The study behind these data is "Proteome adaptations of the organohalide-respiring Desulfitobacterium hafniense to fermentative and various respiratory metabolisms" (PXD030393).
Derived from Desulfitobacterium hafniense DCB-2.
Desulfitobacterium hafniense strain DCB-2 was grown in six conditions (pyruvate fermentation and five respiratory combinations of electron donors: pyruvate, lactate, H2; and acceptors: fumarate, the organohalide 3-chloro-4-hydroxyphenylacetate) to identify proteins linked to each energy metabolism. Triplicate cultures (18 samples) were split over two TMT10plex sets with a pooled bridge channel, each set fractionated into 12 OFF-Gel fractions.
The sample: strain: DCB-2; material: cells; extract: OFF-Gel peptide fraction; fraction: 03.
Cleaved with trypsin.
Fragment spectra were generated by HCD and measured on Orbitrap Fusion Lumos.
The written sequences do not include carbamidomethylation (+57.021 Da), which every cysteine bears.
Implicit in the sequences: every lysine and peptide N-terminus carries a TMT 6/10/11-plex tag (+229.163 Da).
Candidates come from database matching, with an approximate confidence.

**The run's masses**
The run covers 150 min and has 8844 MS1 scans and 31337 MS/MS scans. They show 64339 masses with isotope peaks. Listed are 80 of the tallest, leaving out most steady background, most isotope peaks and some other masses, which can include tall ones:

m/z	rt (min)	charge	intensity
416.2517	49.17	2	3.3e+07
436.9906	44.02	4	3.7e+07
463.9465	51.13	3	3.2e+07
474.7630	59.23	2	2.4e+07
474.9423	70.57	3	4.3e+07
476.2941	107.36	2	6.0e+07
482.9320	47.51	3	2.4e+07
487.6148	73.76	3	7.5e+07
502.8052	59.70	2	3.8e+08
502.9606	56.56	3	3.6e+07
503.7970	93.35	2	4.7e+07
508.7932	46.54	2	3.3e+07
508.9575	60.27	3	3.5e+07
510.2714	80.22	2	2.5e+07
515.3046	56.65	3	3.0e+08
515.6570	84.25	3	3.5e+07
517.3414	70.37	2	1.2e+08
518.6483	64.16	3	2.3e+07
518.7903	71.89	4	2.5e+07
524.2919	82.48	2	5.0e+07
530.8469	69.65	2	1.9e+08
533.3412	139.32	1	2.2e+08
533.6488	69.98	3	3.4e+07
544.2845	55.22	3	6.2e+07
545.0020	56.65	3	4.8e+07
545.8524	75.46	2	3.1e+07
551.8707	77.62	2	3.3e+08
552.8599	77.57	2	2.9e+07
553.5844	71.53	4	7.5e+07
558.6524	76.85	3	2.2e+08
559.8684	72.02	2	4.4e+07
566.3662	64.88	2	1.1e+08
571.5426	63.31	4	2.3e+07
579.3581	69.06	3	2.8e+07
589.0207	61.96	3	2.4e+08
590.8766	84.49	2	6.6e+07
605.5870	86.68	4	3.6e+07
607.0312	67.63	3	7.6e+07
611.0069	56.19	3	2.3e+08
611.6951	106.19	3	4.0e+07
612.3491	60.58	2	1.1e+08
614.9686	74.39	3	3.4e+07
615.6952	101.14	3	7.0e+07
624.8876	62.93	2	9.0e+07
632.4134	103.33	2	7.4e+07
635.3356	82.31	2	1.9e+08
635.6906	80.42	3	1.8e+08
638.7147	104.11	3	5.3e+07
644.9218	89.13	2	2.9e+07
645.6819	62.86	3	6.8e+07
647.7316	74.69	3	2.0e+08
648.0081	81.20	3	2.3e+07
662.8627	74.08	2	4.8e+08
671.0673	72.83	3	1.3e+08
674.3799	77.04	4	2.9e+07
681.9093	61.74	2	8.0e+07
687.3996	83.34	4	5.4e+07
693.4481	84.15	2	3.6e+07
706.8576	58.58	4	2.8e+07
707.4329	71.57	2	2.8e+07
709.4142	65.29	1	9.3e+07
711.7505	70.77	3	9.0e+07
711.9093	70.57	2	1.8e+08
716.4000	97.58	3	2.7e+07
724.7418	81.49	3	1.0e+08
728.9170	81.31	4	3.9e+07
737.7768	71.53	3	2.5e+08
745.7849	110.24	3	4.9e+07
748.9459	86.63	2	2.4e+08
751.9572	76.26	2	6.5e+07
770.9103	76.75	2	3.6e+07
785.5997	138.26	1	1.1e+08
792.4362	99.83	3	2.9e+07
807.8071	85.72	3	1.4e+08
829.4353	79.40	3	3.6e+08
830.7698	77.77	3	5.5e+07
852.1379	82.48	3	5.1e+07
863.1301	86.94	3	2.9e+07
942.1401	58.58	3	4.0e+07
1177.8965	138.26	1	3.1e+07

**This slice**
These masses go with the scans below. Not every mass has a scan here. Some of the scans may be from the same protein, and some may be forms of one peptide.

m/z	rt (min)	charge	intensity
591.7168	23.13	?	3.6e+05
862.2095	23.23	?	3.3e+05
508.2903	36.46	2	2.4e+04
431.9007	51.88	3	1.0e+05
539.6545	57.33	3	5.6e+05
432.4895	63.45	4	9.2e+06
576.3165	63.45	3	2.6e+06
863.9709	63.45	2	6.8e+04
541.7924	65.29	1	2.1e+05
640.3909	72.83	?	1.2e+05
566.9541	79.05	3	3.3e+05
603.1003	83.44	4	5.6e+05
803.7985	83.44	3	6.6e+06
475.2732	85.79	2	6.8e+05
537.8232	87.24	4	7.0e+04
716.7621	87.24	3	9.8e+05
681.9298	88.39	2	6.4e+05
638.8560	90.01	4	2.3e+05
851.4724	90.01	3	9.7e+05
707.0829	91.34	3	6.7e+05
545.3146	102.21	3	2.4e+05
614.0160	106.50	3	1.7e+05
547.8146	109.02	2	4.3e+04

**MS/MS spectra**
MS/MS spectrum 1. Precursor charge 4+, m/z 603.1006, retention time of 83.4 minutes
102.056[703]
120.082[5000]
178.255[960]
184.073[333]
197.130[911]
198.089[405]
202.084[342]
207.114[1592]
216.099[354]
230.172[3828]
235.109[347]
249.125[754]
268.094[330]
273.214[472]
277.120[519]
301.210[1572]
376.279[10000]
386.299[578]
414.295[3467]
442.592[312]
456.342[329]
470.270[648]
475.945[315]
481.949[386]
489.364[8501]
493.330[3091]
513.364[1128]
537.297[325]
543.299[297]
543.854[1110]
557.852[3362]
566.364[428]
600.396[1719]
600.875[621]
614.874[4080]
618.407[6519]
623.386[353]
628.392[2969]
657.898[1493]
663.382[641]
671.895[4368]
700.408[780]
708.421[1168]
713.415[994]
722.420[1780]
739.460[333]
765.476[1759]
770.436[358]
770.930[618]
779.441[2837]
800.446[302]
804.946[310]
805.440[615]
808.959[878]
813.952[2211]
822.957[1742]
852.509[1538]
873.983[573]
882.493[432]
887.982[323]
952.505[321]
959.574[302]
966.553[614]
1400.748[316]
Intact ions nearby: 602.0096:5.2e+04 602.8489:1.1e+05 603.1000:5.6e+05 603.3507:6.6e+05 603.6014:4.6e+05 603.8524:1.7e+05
Leading candidate: AIVDKENNTNSFEIK
Reliability: 0.99
From: Cytochrome bd ubiquinol oxidase subunit I (Dhaf_1310, B8G248)
Fragment matches: 102.056 [imm E] | 120.082 [imm F] | 184.073 [internal NS-H2O] | 198.089 [internal NT-H2O] | 202.084 [internal NS] | 207.114 [internal SF-CO] | 216.099 [internal NT] | 230.172 [tag ion] | 235.109 [internal SF] | 249.125 [internal FE-CO] | 273.214 [a1] | 277.120 [internal FE] | 301.210 [b1] | 376.279 [y1] | 386.299 [a2] | 414.295 [b2] | 489.364 [y2] | 493.330 [b5 2+] | 513.364 [b3] | 557.852 [b6 2+] | 600.396 [y3-H2O] | 614.874 [b7 2+] | 618.407 [y3] | 628.392 [b4] | 663.382 [b8-NH3 2+] | 671.895 [b8 2+] | 713.415 [b9-H2O 2+] | 722.420 [b9 2+] | 765.476 [y4] | 770.436 [b10-H2O 2+] | 770.930 [b10-NH3 2+] | 779.441 [b10 2+] | 813.952 [b11-H2O 2+] | 822.957 [b11 2+] | 852.509 [y5] | 882.493 [y11-H2O 2+] | 887.982 [b12-NH3 2+] | 952.505 [b13-NH3 2+] | 966.553 [y6]

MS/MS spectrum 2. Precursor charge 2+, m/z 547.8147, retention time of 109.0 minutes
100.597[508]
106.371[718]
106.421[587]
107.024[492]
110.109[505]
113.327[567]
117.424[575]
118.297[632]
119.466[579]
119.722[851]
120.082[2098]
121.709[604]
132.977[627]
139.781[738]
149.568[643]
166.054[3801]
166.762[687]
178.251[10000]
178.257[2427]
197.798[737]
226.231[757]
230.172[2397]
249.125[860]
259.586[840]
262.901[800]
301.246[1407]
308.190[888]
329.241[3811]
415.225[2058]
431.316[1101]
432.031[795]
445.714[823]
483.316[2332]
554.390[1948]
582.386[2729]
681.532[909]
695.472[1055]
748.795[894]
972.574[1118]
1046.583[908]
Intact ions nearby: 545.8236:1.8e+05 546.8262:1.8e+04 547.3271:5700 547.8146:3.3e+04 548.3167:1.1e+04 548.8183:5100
Leading candidate: VPGVLSFM[+15.9949]
Reliability: 0.99
From: Cytochrome bd ubiquinol oxidase subunit I (Dhaf_1310, B8G248)
Fragment matches: 120.082 [imm F] | 166.054 [y1] | 230.172 [tag ion] | 249.125 [y2-CH4SO] | 301.246 [a1] | 329.241 [b1] | 483.316 [b3] | 554.390 [a4] | 582.386 [b4] | 695.472 [b5]

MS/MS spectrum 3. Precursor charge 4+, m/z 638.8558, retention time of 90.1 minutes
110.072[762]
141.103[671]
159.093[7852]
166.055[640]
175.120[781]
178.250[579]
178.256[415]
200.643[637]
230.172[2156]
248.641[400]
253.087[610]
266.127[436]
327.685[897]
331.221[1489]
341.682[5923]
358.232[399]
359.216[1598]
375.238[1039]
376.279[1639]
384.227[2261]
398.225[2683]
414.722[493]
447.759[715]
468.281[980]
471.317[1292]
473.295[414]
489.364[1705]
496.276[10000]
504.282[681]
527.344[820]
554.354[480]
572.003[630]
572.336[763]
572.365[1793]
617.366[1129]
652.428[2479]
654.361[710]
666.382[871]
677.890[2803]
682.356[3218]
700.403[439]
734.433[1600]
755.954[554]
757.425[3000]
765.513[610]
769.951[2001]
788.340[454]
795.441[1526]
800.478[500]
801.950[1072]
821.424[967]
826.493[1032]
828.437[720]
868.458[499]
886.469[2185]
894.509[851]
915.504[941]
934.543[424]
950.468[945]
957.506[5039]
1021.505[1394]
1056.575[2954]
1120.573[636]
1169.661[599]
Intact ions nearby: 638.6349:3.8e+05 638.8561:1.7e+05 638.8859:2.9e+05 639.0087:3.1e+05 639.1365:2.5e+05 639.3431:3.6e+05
Leading candidate: TPVPEKEDLALLAQHQASM[+15.9949]
Reliability: 0.90
From: Precorrin-4 C11-methyltransferase (Dhaf_1298, B8G236)
Fragment matches: 110.072 [imm H] | 166.055 [y1] | 230.172 [tag ion] | 253.087 [y2] | 331.221 [b1] | 527.344 [b3] | 677.890 [b8 2+] | 734.433 [b9 2+] | 769.951 [b10 2+] | 788.340 [y7] | 826.493 [b11 2+]

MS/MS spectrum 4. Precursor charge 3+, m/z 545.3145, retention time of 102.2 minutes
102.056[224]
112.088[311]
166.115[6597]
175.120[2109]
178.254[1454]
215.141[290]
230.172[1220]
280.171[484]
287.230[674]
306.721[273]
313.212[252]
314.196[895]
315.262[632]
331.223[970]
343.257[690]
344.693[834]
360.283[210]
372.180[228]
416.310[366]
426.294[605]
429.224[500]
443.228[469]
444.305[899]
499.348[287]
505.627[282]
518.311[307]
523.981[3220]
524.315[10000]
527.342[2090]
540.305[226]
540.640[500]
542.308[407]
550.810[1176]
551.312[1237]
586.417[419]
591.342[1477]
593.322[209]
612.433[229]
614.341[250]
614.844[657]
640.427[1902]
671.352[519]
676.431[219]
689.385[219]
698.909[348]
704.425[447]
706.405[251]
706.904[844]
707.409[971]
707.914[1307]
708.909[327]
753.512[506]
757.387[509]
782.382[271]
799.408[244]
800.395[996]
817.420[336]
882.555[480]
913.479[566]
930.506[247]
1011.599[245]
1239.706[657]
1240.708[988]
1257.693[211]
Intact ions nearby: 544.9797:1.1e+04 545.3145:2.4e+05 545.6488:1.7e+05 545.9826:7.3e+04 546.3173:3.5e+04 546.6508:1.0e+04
Leading candidate: ITM[+15.9949]IIEEIDRR
Reliability: 0.99
From: Alpha-1,4 glucan phosphorylase (Dhaf_3199, B8G1G6)
Fragment matches: 102.056 [imm E] | 112.088 [imm R-NH3] | 166.115 [y2 2+] | 175.120 [y1] | 230.172 [tag ion] | 280.171 [y4 2+] | 313.212 [y2-H2O] | 314.196 [y2-NH3] | 315.262 [a1] | 331.223 [y2] | 343.257 [b1] | 344.693 [y5 2+] | 372.180 [internal IEE] | 416.310 [a2] | 426.294 [b2-H2O] | 429.224 [y3-NH3] | 444.305 [b2] | 523.981 [precursor-CH4SO 3+] | 527.342 [b3-CH4SO] | 542.308 [y4-NH3] | 591.342 [b3] | 640.427 [b4-CH4SO] | 671.352 [y5-NH3] | 676.431 [a4] | 704.425 [b4] | 753.512 [b5-CH4SO] | 799.408 [y6-H2O] | 800.395 [y6-NH3] | 817.420 [y6] | 882.555 [b6-CH4SO] | 913.479 [y7-NH3] | 930.506 [y7] | 1011.599 [b7-CH4SO] | 1239.706 [b9-CH4SO] | 1240.708 [b9-CH4SO iso1]

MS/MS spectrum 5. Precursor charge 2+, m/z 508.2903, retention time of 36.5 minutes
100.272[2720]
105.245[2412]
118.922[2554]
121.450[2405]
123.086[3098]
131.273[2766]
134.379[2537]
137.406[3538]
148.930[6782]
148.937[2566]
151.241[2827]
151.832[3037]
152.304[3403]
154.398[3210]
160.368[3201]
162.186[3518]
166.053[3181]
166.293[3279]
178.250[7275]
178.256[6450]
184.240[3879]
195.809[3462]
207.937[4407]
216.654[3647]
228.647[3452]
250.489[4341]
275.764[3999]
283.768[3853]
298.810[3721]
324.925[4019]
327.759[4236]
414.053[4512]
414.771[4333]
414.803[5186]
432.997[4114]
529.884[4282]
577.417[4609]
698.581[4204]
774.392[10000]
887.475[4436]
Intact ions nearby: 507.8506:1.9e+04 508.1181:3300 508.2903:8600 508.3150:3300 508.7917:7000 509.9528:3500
Leading candidate: not identified

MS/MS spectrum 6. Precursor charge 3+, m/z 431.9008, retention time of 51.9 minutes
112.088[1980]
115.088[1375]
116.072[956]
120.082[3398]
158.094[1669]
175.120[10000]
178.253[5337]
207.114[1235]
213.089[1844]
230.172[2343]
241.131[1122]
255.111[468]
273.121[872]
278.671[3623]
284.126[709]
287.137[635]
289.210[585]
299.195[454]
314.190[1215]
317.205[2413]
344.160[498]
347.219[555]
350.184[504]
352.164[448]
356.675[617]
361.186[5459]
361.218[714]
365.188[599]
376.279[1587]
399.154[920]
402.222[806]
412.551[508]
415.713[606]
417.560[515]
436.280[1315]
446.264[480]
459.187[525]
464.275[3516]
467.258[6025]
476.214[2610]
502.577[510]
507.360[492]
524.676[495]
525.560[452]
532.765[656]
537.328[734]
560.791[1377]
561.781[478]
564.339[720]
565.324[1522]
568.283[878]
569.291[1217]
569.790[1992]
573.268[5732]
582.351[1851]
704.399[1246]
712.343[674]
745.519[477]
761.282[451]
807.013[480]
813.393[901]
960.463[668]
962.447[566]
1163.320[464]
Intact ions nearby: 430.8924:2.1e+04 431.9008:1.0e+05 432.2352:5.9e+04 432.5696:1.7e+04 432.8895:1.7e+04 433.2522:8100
Leading candidate: SFTRPDADR
Reliability: 0.99
From: Phenylalanine--tRNA ligase beta subunit (pheT, B8G0L9)
Fragment matches: 112.088 [imm R-NH3] | 120.082 [imm F] | 158.094 [y1-NH3] | 175.120 [y1] | 213.089 [internal PD] | 230.172 [tag ion] | 273.121 [y2-NH3] | 284.126 [internal PDA] | 287.137 [y5 2+] | 289.210 [a1] | 317.205 [b1] | 344.160 [y3-NH3] | 356.675 [y6-NH3 2+] | 361.186 [y3] | 361.218 [b4 2+] | 365.188 [y6 2+] | 399.154 [internal PDAD] | 415.713 [y7 2+] | 436.280 [a2] | 446.264 [b2-H2O] | 459.187 [y4-NH3] | 464.275 [b2] | 467.258 [b6 2+] | 476.214 [y4] | 537.328 [a3] | 565.324 [b3] | 573.268 [y5] | 704.399 [b4-NH3] | 712.343 [y6-NH3] | 813.393 [y7-NH3] | 960.463 [y8-NH3]

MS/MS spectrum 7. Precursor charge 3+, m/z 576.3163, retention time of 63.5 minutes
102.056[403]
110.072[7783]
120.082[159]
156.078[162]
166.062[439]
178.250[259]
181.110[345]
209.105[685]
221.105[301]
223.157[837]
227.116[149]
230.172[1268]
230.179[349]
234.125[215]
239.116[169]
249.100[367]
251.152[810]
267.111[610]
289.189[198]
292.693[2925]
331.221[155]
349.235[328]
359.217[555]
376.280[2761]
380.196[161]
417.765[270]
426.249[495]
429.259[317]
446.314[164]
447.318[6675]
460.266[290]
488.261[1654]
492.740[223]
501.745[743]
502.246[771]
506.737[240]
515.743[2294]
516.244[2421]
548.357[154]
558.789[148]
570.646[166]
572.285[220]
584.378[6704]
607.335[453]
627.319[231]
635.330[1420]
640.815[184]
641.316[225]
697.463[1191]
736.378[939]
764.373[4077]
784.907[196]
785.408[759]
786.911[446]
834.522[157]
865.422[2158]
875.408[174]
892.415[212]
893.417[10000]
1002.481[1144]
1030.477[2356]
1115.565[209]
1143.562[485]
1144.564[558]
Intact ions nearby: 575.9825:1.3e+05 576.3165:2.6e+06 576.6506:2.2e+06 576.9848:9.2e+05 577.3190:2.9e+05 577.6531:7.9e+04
Leading candidate: EEFEEHIHAK
Reliability: 0.99
From: NADH dehydrogenase (Quinone) (Dhaf_1397, B8FNS8)
Fragment matches: 102.056 [imm E] | 110.072 [imm H] | 120.082 [imm F] | 181.110 [internal HA-CO] | 209.105 [internal HA] | 223.157 [internal HI-CO] | 230.172 [tag ion] | 239.116 [internal EH-CO] | 249.100 [internal EH-H2O] | 251.152 [internal HI] | 267.111 [internal EH] | 292.693 [y3 2+] | 331.221 [a1] | 349.235 [y4 2+] | 359.217 [b1] | 376.280 [y1] | 380.196 [internal EHI] | 417.765 [y5 2+] | 447.318 [y2] | 460.266 [a2] | 488.261 [b2] | 506.737 [b6-H2O 2+] | 515.743 [b6 2+] | 516.244 [b6 2+ iso1] | 570.646 [precursor-NH3 3+] | 572.285 [b7 2+] | 584.378 [y3] | 607.335 [a3] | 635.330 [b3] | 640.815 [b8 2+] | 641.316 [b8 2+ iso1] | 697.463 [y4] | 736.378 [a4] | 764.373 [b4] | 834.522 [y5] | 865.422 [a5] | 875.408 [b5-H2O] | 893.417 [b5] | 1002.481 [a6] | 1030.477 [b6] | 1115.565 [a7] | 1143.562 [b7] | 1144.564 [b7 iso1]

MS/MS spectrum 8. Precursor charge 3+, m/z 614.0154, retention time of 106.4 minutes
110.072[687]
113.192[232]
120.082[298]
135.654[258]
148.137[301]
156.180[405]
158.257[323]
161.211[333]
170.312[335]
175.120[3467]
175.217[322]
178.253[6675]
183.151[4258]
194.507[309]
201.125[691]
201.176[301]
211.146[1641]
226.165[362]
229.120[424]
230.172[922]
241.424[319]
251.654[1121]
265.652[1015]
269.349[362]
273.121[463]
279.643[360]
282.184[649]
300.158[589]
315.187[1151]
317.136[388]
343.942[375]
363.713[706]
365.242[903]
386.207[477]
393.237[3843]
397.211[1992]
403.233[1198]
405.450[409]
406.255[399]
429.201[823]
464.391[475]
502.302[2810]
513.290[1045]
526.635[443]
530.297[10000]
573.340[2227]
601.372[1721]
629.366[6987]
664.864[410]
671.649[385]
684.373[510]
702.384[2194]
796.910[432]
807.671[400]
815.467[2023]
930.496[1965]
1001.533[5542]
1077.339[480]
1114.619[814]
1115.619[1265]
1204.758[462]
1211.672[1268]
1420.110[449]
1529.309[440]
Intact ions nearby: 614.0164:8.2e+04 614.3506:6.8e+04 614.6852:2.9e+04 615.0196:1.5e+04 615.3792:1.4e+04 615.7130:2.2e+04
Leading candidate: YHVPIADIEAVLDR
Reliability: 0.99
From: Prokaryotic membrane lipoprotein lipid attachment site profile (Dhaf_4875, B8G0D3)
Fragment matches: 110.072 [imm H] | 175.120 [y1] | 183.151 [internal PI-CO] | 201.125 [internal DI-CO] | 211.146 [internal PI] | 229.120 [internal DI] | 230.172 [tag ion] | 251.654 [y4 2+] | 265.652 [b2 2+] | 273.121 [y2-NH3] | 282.184 [internal PIA] | 300.158 [internal IAD] | 315.187 [b3 2+] | 363.713 [b4 2+] | 365.242 [a1] | 386.207 [y3-NH3] | 393.237 [b1] | 397.211 [internal PIAD] | 403.233 [y3] | 429.201 [internal ADIE] | 502.302 [y4] | 513.290 [b7 2+] | 530.297 [b2] | 573.340 [y5] | 601.372 [a3] | 629.366 [b3] | 684.373 [y6-H2O] | 702.384 [y6] | 815.467 [y7] | 930.496 [y8] | 1001.533 [y9] | 1114.619 [y10] | 1211.672 [y11]

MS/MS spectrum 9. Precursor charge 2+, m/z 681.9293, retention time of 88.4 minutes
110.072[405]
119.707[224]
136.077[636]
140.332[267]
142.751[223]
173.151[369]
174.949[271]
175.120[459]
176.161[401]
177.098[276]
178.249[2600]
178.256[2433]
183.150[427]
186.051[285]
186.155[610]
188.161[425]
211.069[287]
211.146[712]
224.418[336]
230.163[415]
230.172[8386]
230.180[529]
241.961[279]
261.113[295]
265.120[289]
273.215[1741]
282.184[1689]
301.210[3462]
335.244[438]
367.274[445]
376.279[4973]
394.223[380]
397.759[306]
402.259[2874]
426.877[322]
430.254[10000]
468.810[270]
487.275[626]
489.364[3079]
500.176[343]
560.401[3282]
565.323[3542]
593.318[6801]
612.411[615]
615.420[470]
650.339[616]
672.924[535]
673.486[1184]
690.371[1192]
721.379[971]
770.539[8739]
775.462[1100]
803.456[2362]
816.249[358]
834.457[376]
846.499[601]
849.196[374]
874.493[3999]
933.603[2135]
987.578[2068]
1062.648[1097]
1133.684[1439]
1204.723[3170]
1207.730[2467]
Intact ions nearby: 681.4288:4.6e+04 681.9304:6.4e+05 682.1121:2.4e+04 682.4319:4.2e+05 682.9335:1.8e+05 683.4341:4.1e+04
Leading candidate: AEYPLAIK
Reliability: 0.99
From: NADH dehydrogenase (Quinone) (Dhaf_1397, B8FNS8)
Fragment matches: 136.077 [imm Y] | 183.150 [internal PL-CO] | 211.146 [internal PL] | 230.172 [tag ion] | 273.215 [a1] | 282.184 [internal PLA] | 301.210 [b1] | 376.279 [y1] | 402.259 [a2] | 430.254 [b2] | 489.364 [y2] | 560.401 [y3] | 565.323 [a3] | 593.318 [b3] | 672.924 [precursor-H2O 2+] | 673.486 [y4] | 690.371 [b4] | 770.539 [y5] | 775.462 [a5] | 803.456 [b5] | 846.499 [a6] | 874.493 [b6] | 933.603 [y6] | 987.578 [b7] | 1062.648 [y7]

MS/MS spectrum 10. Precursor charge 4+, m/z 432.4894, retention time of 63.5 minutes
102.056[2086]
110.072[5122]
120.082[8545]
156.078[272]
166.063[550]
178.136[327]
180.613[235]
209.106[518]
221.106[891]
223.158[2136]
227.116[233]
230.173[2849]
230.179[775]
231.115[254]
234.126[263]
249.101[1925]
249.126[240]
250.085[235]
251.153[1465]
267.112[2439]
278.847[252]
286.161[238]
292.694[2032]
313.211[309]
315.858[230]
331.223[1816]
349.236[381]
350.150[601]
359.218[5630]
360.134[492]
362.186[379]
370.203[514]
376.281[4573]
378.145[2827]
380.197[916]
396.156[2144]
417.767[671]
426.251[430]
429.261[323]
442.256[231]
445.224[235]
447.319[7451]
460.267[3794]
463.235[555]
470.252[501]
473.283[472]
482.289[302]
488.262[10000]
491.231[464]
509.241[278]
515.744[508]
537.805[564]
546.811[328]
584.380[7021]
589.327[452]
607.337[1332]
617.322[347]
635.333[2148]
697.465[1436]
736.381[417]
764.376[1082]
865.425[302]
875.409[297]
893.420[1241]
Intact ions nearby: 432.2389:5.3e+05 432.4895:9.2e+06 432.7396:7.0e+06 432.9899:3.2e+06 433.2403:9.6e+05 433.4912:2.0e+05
Same neutral mass as scan 7, in a different charge state and at about the same time. Recurring here: scan 7's b6 2+, y1, y2, y3, y3 2+, y4, y4 2+ and y5 2+.
Leading candidate: EEFEEHIHAK
Reliability: 0.99
From: NADH dehydrogenase (Quinone) (Dhaf_1397, B8FNS8)
Fragment matches: 102.056 [imm E] | 110.072 [imm H] | 120.082 [imm F] | 209.106 [internal HA] | 223.158 [internal HI-CO] | 230.173 [tag ion] | 249.101 [internal EH-H2O] | 251.153 [internal HI] | 267.112 [internal EH] | 278.847 [y5 3+] | 292.694 [y3 2+] | 331.223 [a1] | 349.236 [y4 2+] | 359.218 [b1] | 362.186 [internal EHI-H2O] | 376.281 [y1] | 378.145 [internal EEH-H2O] | 380.197 [internal EHI] | 396.156 [internal EEH] | 417.767 [y5 2+] | 447.319 [y2] | 460.267 [a2] | 470.252 [b2-H2O] | 473.283 [y6-H2O 2+] | 482.289 [y6 2+] | 488.262 [b2] | 509.241 [internal EEHI] | 515.744 [b6 2+] | 537.805 [y7-H2O 2+] | 546.811 [y7 2+] | 584.380 [y3] | 607.337 [a3] | 617.322 [b3-H2O] | 635.333 [b3] | 697.465 [y4] | 736.381 [a4] | 764.376 [b4] | 865.425 [a5] | 875.409 [b5-H2O] | 893.420 [b5]

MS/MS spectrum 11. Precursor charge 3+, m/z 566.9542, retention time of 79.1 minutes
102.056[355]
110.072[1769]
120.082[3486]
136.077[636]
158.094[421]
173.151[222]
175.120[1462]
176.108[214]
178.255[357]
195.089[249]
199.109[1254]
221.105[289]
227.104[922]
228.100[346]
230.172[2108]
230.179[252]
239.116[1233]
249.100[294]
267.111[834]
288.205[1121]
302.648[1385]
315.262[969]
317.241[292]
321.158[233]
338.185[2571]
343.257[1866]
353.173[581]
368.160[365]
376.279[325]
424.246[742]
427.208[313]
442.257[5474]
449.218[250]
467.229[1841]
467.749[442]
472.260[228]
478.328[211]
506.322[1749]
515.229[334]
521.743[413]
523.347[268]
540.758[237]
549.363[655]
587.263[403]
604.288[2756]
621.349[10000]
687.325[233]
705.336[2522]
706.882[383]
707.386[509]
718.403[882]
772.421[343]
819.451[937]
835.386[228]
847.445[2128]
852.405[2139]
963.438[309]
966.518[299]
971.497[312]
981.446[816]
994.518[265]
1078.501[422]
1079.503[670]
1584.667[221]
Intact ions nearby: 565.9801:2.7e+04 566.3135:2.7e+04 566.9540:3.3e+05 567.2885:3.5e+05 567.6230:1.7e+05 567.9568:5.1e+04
Leading candidate: LYDPEFTHEYR
Reliability: 0.99
From: Precorrin-4 C11-methyltransferase (Dhaf_1298, B8G236)
Fragment matches: 102.056 [imm E] | 110.072 [imm H] | 120.082 [imm F] | 136.077 [imm Y] | 158.094 [y1-NH3] | 175.120 [y1] | 199.109 [internal PE-CO] | 221.105 [internal TH-H2O] | 227.104 [internal PE] | 230.172 [tag ion] | 239.116 [internal TH] | 249.100 [internal HE-H2O] | 267.111 [internal HE] | 302.648 [y4 2+] | 315.262 [a1] | 321.158 [y2-NH3] | 338.185 [y2] | 343.257 [b1] | 353.173 [y5 2+] | 368.160 [internal THE] | 449.218 [y3-H2O] | 467.229 [y3] | 478.328 [a2] | 506.322 [b2] | 515.229 [internal EFTH] | 587.263 [y4-NH3] | 604.288 [y4] | 621.349 [b3] | 687.325 [y5-H2O] | 705.336 [y5] | 718.403 [b4] | 819.451 [a5] | 835.386 [y6-NH3] | 847.445 [b5] | 852.405 [y6] | 963.438 [y7-H2O] | 966.518 [a6] | 981.446 [y7] | 994.518 [b6] | 1078.501 [y8]

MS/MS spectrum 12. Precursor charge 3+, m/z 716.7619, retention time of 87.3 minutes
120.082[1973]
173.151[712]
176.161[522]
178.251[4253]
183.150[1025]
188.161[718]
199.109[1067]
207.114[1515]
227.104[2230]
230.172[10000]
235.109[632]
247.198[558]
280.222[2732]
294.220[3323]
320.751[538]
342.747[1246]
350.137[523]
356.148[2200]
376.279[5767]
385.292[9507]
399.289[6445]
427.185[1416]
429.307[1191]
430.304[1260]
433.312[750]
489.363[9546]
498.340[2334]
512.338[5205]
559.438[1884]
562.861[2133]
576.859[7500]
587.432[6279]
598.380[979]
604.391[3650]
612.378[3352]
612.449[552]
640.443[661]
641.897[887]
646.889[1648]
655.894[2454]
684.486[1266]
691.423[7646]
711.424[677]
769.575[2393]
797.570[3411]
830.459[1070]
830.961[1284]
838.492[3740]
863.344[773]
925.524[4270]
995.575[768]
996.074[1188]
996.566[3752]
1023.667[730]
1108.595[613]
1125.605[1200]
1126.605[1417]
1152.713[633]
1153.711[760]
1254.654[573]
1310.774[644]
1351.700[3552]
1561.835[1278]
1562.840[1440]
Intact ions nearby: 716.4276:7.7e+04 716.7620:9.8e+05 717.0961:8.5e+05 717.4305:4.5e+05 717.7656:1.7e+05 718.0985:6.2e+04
Leading candidate: KPIPEEASFSDLK
Reliability: 0.99
From: DUF1573 domain-containing protein (Dhaf_0391, B8G1T5)
Fragment matches: 120.082 [imm F] | 199.109 [internal PE-CO] | 207.114 [internal SF-CO] | 227.104 [internal PE] | 230.172 [tag ion] | 235.109 [internal SF] | 294.220 [b1 2+] | 342.747 [b2 2+] | 350.137 [internal FSD] | 356.148 [internal PEE] | 376.279 [y1] | 399.289 [b3 2+] | 427.185 [internal PEEA] | 489.363 [y2] | 512.338 [b5 2+] | 559.438 [a1] | 576.859 [b6 2+] | 587.432 [b1] | 604.391 [y3] | 612.378 [b7 2+] | 646.889 [b8-H2O 2+] | 655.894 [b8 2+] | 684.486 [b2] | 691.423 [y4] | 769.575 [a3] | 797.570 [b3] | 830.459 [b11 2+] | 830.961 [b11 2+ iso1] | 838.492 [y5] | 925.524 [y6] | 996.566 [y7] | 1023.667 [b5] | 1125.605 [y8] | 1126.605 [y8 iso1] | 1152.713 [b6] | 1153.711 [b6 iso1] | 1254.654 [y9] | 1310.774 [b8] | 1351.700 [y10] | 1561.835 [y12] | 1562.840 [y12 iso1]

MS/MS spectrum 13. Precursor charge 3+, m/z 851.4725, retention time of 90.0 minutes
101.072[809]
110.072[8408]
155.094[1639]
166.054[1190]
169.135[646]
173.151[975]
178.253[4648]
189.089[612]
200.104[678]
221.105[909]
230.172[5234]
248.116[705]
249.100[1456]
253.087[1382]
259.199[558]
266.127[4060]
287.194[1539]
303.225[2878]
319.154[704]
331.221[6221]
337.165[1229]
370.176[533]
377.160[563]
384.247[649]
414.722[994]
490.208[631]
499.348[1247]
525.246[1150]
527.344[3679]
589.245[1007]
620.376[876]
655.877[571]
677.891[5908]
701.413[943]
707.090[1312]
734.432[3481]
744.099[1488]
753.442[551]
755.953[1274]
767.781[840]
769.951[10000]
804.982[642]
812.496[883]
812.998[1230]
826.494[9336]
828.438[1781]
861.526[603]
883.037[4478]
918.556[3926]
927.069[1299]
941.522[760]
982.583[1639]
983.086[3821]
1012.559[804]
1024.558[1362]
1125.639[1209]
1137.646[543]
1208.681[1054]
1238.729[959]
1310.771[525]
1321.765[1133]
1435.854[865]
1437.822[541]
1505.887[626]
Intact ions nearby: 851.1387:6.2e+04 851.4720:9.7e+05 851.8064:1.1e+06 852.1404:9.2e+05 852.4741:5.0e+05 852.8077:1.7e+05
Same neutral mass as scan 3, in a different charge state and at about the same time. Recurring here: that scan's b1, b3, b8 2+, b9 2+, b10 2+, b11 2+, y1 and y2.
Leading candidate: TPVPEKEDLALLAQHQASM[+15.9949]
Reliability: 0.98
From: Precorrin-4 C11-methyltransferase (Dhaf_1298, B8G236)
Fragment matches: 101.072 [imm Q] | 110.072 [imm H] | 166.054 [y1] | 189.089 [y2-CH4SO] | 200.104 [internal AQ] | 230.172 [tag ion] | 253.087 [y2] | 266.127 [internal QH] | 303.225 [a1] | 331.221 [b1] | 337.165 [internal AQH] | 499.348 [a3] | 525.246 [y5-CH4SO] | 527.344 [b3] | 589.245 [y5] | 620.376 [b7 2+] | 677.891 [b8 2+] | 734.432 [b9 2+] | 753.442 [b5] | 769.951 [b10 2+] | 826.494 [b11 2+] | 828.438 [internal PEKED] | 883.037 [b12 2+] | 918.556 [b13 2+] | 941.522 [internal PEKEDL] | 982.583 [b14 2+] | 983.086 [b14 2+ iso1]

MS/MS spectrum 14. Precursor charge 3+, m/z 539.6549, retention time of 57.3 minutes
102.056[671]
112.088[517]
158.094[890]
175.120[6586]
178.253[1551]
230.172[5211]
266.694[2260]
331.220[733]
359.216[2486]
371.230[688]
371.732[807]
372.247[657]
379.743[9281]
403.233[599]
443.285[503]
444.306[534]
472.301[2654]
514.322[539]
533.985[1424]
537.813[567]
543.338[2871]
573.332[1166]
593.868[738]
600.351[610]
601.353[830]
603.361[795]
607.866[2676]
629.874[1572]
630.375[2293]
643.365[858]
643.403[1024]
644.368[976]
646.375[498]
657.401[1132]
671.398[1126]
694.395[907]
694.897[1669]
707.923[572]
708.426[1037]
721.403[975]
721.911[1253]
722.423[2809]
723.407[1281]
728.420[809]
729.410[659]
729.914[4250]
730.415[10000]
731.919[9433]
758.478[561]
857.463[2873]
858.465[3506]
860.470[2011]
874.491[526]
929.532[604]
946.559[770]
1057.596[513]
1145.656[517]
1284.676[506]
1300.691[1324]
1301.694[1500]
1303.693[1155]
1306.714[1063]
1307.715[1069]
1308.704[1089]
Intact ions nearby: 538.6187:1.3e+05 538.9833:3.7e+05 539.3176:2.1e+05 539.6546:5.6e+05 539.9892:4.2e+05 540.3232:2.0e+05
Leading candidate: ELAQGEKVER
Reliability: 0.99
From: NADH dehydrogenase (Quinone) (Dhaf_1397, B8FNS8)
Fragment matches: 102.056 [imm E] | 112.088 [imm R-NH3] | 158.094 [y1-NH3] | 175.120 [y1] | 230.172 [tag ion] | 331.220 [a1] | 359.216 [b1] | 403.233 [y3] | 444.306 [a2] | 472.301 [b2] | 533.985 [precursor-NH3 3+] | 537.813 [y7 2+] | 543.338 [b3] | 573.332 [y8 2+] | 607.866 [b7 2+] | 629.874 [y9 2+] | 630.375 [y9 2+ iso1] | 643.403 [a4] | 657.401 [b8 2+] | 671.398 [b4] | 728.420 [b5] | 857.463 [b6] | 929.532 [y6-NH3] | 946.559 [y6] | 1057.596 [y7-NH3] | 1145.656 [y8]

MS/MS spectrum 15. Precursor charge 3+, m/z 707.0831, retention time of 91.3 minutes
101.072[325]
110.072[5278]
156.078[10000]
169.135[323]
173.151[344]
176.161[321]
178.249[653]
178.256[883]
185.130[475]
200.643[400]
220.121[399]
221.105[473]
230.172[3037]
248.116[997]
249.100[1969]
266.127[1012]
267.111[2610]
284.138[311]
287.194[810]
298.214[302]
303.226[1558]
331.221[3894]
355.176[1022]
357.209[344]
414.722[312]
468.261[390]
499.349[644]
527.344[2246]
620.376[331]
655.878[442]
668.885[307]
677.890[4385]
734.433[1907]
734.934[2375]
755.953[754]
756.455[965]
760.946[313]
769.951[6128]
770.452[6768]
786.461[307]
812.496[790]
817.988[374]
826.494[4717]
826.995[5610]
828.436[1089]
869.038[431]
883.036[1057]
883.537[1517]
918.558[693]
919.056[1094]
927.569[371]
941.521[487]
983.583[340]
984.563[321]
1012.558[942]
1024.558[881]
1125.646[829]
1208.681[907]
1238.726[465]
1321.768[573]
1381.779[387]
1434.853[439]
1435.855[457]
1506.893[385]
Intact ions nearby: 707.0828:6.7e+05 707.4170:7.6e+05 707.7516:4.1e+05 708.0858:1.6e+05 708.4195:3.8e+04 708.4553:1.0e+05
Against scan 3, the neutral mass is about 433.17 Da lighter. Recurring here: scan 3's b1, b3, b8 2+, b9 2+, b10 2+ and b11 2+. Shifted by that mass: that scan's y7 to 355.176 (y3 here).
Leading candidate: TPVPEKEDLALLAQH
Reliability: 0.99
From: Precorrin-4 C11-methyltransferase (Dhaf_1298, B8G236)
Fragment matches: 101.072 [imm Q] | 110.072 [imm H] | 156.078 [y1] | 185.130 [internal LA] | 230.172 [tag ion] | 266.127 [y2-H2O] | 267.111 [y2-NH3] | 284.138 [y2] | 298.214 [internal LAL] | 303.226 [a1] | 331.221 [b1] | 355.176 [y3] | 468.261 [y4] | 499.349 [a3] | 527.344 [b3] | 620.376 [b7 2+] | 668.885 [b8-H2O 2+] | 677.890 [b8 2+] | 734.433 [b9 2+] | 734.934 [b9 2+ iso1] | 760.946 [b10-H2O 2+] | 769.951 [b10 2+] | 770.452 [b10 2+ iso1] | 817.988 [b11-NH3 2+] | 826.494 [b11 2+] | 826.995 [b11 2+ iso1] | 828.436 [internal PEKED] | 883.036 [b12 2+] | 883.537 [b12 2+ iso1] | 918.558 [b13 2+] | 919.056 [b13 2+ iso1] | 941.521 [internal PEKEDL]

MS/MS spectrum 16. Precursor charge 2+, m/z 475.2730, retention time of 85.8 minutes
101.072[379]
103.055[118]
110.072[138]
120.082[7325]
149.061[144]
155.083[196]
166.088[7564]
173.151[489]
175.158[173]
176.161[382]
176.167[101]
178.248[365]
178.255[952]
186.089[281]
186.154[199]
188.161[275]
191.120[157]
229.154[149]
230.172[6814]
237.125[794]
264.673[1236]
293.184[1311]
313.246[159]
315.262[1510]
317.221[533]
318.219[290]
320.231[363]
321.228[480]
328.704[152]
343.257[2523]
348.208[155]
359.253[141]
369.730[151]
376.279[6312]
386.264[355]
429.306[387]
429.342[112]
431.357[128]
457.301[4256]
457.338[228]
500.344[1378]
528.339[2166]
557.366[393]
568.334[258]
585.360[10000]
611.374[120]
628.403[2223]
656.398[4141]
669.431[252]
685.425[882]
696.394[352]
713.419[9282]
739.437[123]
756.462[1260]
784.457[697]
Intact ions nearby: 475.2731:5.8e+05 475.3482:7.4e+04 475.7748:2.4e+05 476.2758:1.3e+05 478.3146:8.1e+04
Leading candidate: INAGAGAF
Reliability: 0.99
From: NADH dehydrogenase (Quinone) (Dhaf_1397, B8FNS8)
Fragment matches: 120.082 [imm F] | 166.088 [y1] | 186.089 [internal NA] | 230.172 [tag ion] | 237.125 [y2] | 315.262 [a1] | 343.257 [b1] | 429.306 [a2] | 457.301 [b2] | 500.344 [a3] | 528.339 [b3] | 557.366 [a4] | 568.334 [b4-NH3] | 585.360 [b4] | 628.403 [a5] | 656.398 [b5] | 685.425 [a6] | 696.394 [b6-NH3] | 713.419 [b6] | 756.462 [a7] | 784.457 [b7]

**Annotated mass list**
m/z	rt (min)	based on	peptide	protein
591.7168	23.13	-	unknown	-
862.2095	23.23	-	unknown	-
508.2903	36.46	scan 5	unknown	-
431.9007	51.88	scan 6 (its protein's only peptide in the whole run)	SFTRPDADR	pheT (rests on one peptide)
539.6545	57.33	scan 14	ELAQGEKVER	NADH dehydrogenase (Quinone) (B8FNS8)
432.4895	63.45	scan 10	EEFEEHIHAK	NADH dehydrogenase (Quinone) (B8FNS8)
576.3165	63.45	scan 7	EEFEEHIHAK	NADH dehydrogenase (Quinone) (B8FNS8)
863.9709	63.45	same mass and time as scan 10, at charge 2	EEFEEHIHAK	NADH dehydrogenase (Quinone) (B8FNS8)
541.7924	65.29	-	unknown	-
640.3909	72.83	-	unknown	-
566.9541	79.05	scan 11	LYDPEFTHEYR	Precorrin-4 C11-methyltransferase (B8G236)
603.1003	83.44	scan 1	AIVDKENNTNSFEIK	Cytochrome bd ubiquinol oxidase subunit I (B8G248)
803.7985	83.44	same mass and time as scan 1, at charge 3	AIVDKENNTNSFEIK	Cytochrome bd ubiquinol oxidase subunit I (B8G248)
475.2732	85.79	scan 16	INAGAGAF	NADH dehydrogenase (Quinone) (B8FNS8)
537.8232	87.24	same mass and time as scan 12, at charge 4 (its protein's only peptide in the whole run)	KPIPEEASFSDLK	DUF1573 domain-containing protein (B8G1T5) (rests on one peptide)
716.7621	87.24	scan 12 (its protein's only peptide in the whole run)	KPIPEEASFSDLK	DUF1573 domain-containing protein (B8G1T5) (rests on one peptide)
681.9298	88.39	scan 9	AEYPLAIK	NADH dehydrogenase (Quinone) (B8FNS8)
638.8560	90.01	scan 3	TPVPEKEDLALLAQHQASM[+15.9949]	Precorrin-4 C11-methyltransferase (B8G236)
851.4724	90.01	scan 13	TPVPEKEDLALLAQHQASM[+15.9949]	Precorrin-4 C11-methyltransferase (B8G236)
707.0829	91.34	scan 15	TPVPEKEDLALLAQH	Precorrin-4 C11-methyltransferase (B8G236)
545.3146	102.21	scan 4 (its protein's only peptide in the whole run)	ITM[+15.9949]IIEEIDRR	Alpha-1,4 glucan phosphorylase (B8G1G6) (rests on one peptide)
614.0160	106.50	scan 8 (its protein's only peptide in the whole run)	YHVPIADIEAVLDR	Prokaryotic membrane lipoprotein lipid attachment site profile (B8G0D3) (rests on one peptide)
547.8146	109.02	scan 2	VPGVLSFM[+15.9949]	Cytochrome bd ubiquinol oxidase subunit I (B8G248)

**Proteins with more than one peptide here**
- Scans 1 and 2: 2 peptides of Cytochrome bd ubiquinol oxidase subunit I (Dhaf_1310, B8G248). These scans cover residues 269-291 of its 462 residues.
- Scans 3, 11, 13 and 15: 3 peptides of Precorrin-4 C11-methyltransferase (Dhaf_1298, B8G236). These scans cover residues 151-169 and 246-256 of its 261 residues.
- Scans 7, 9, 10, 14 and 16: 4 peptides of NADH dehydrogenase (Quinone) (Dhaf_1397, B8FNS8). These scans cover residues 83-92, 238-245, 275-282 and 520-529 of its 597 residues.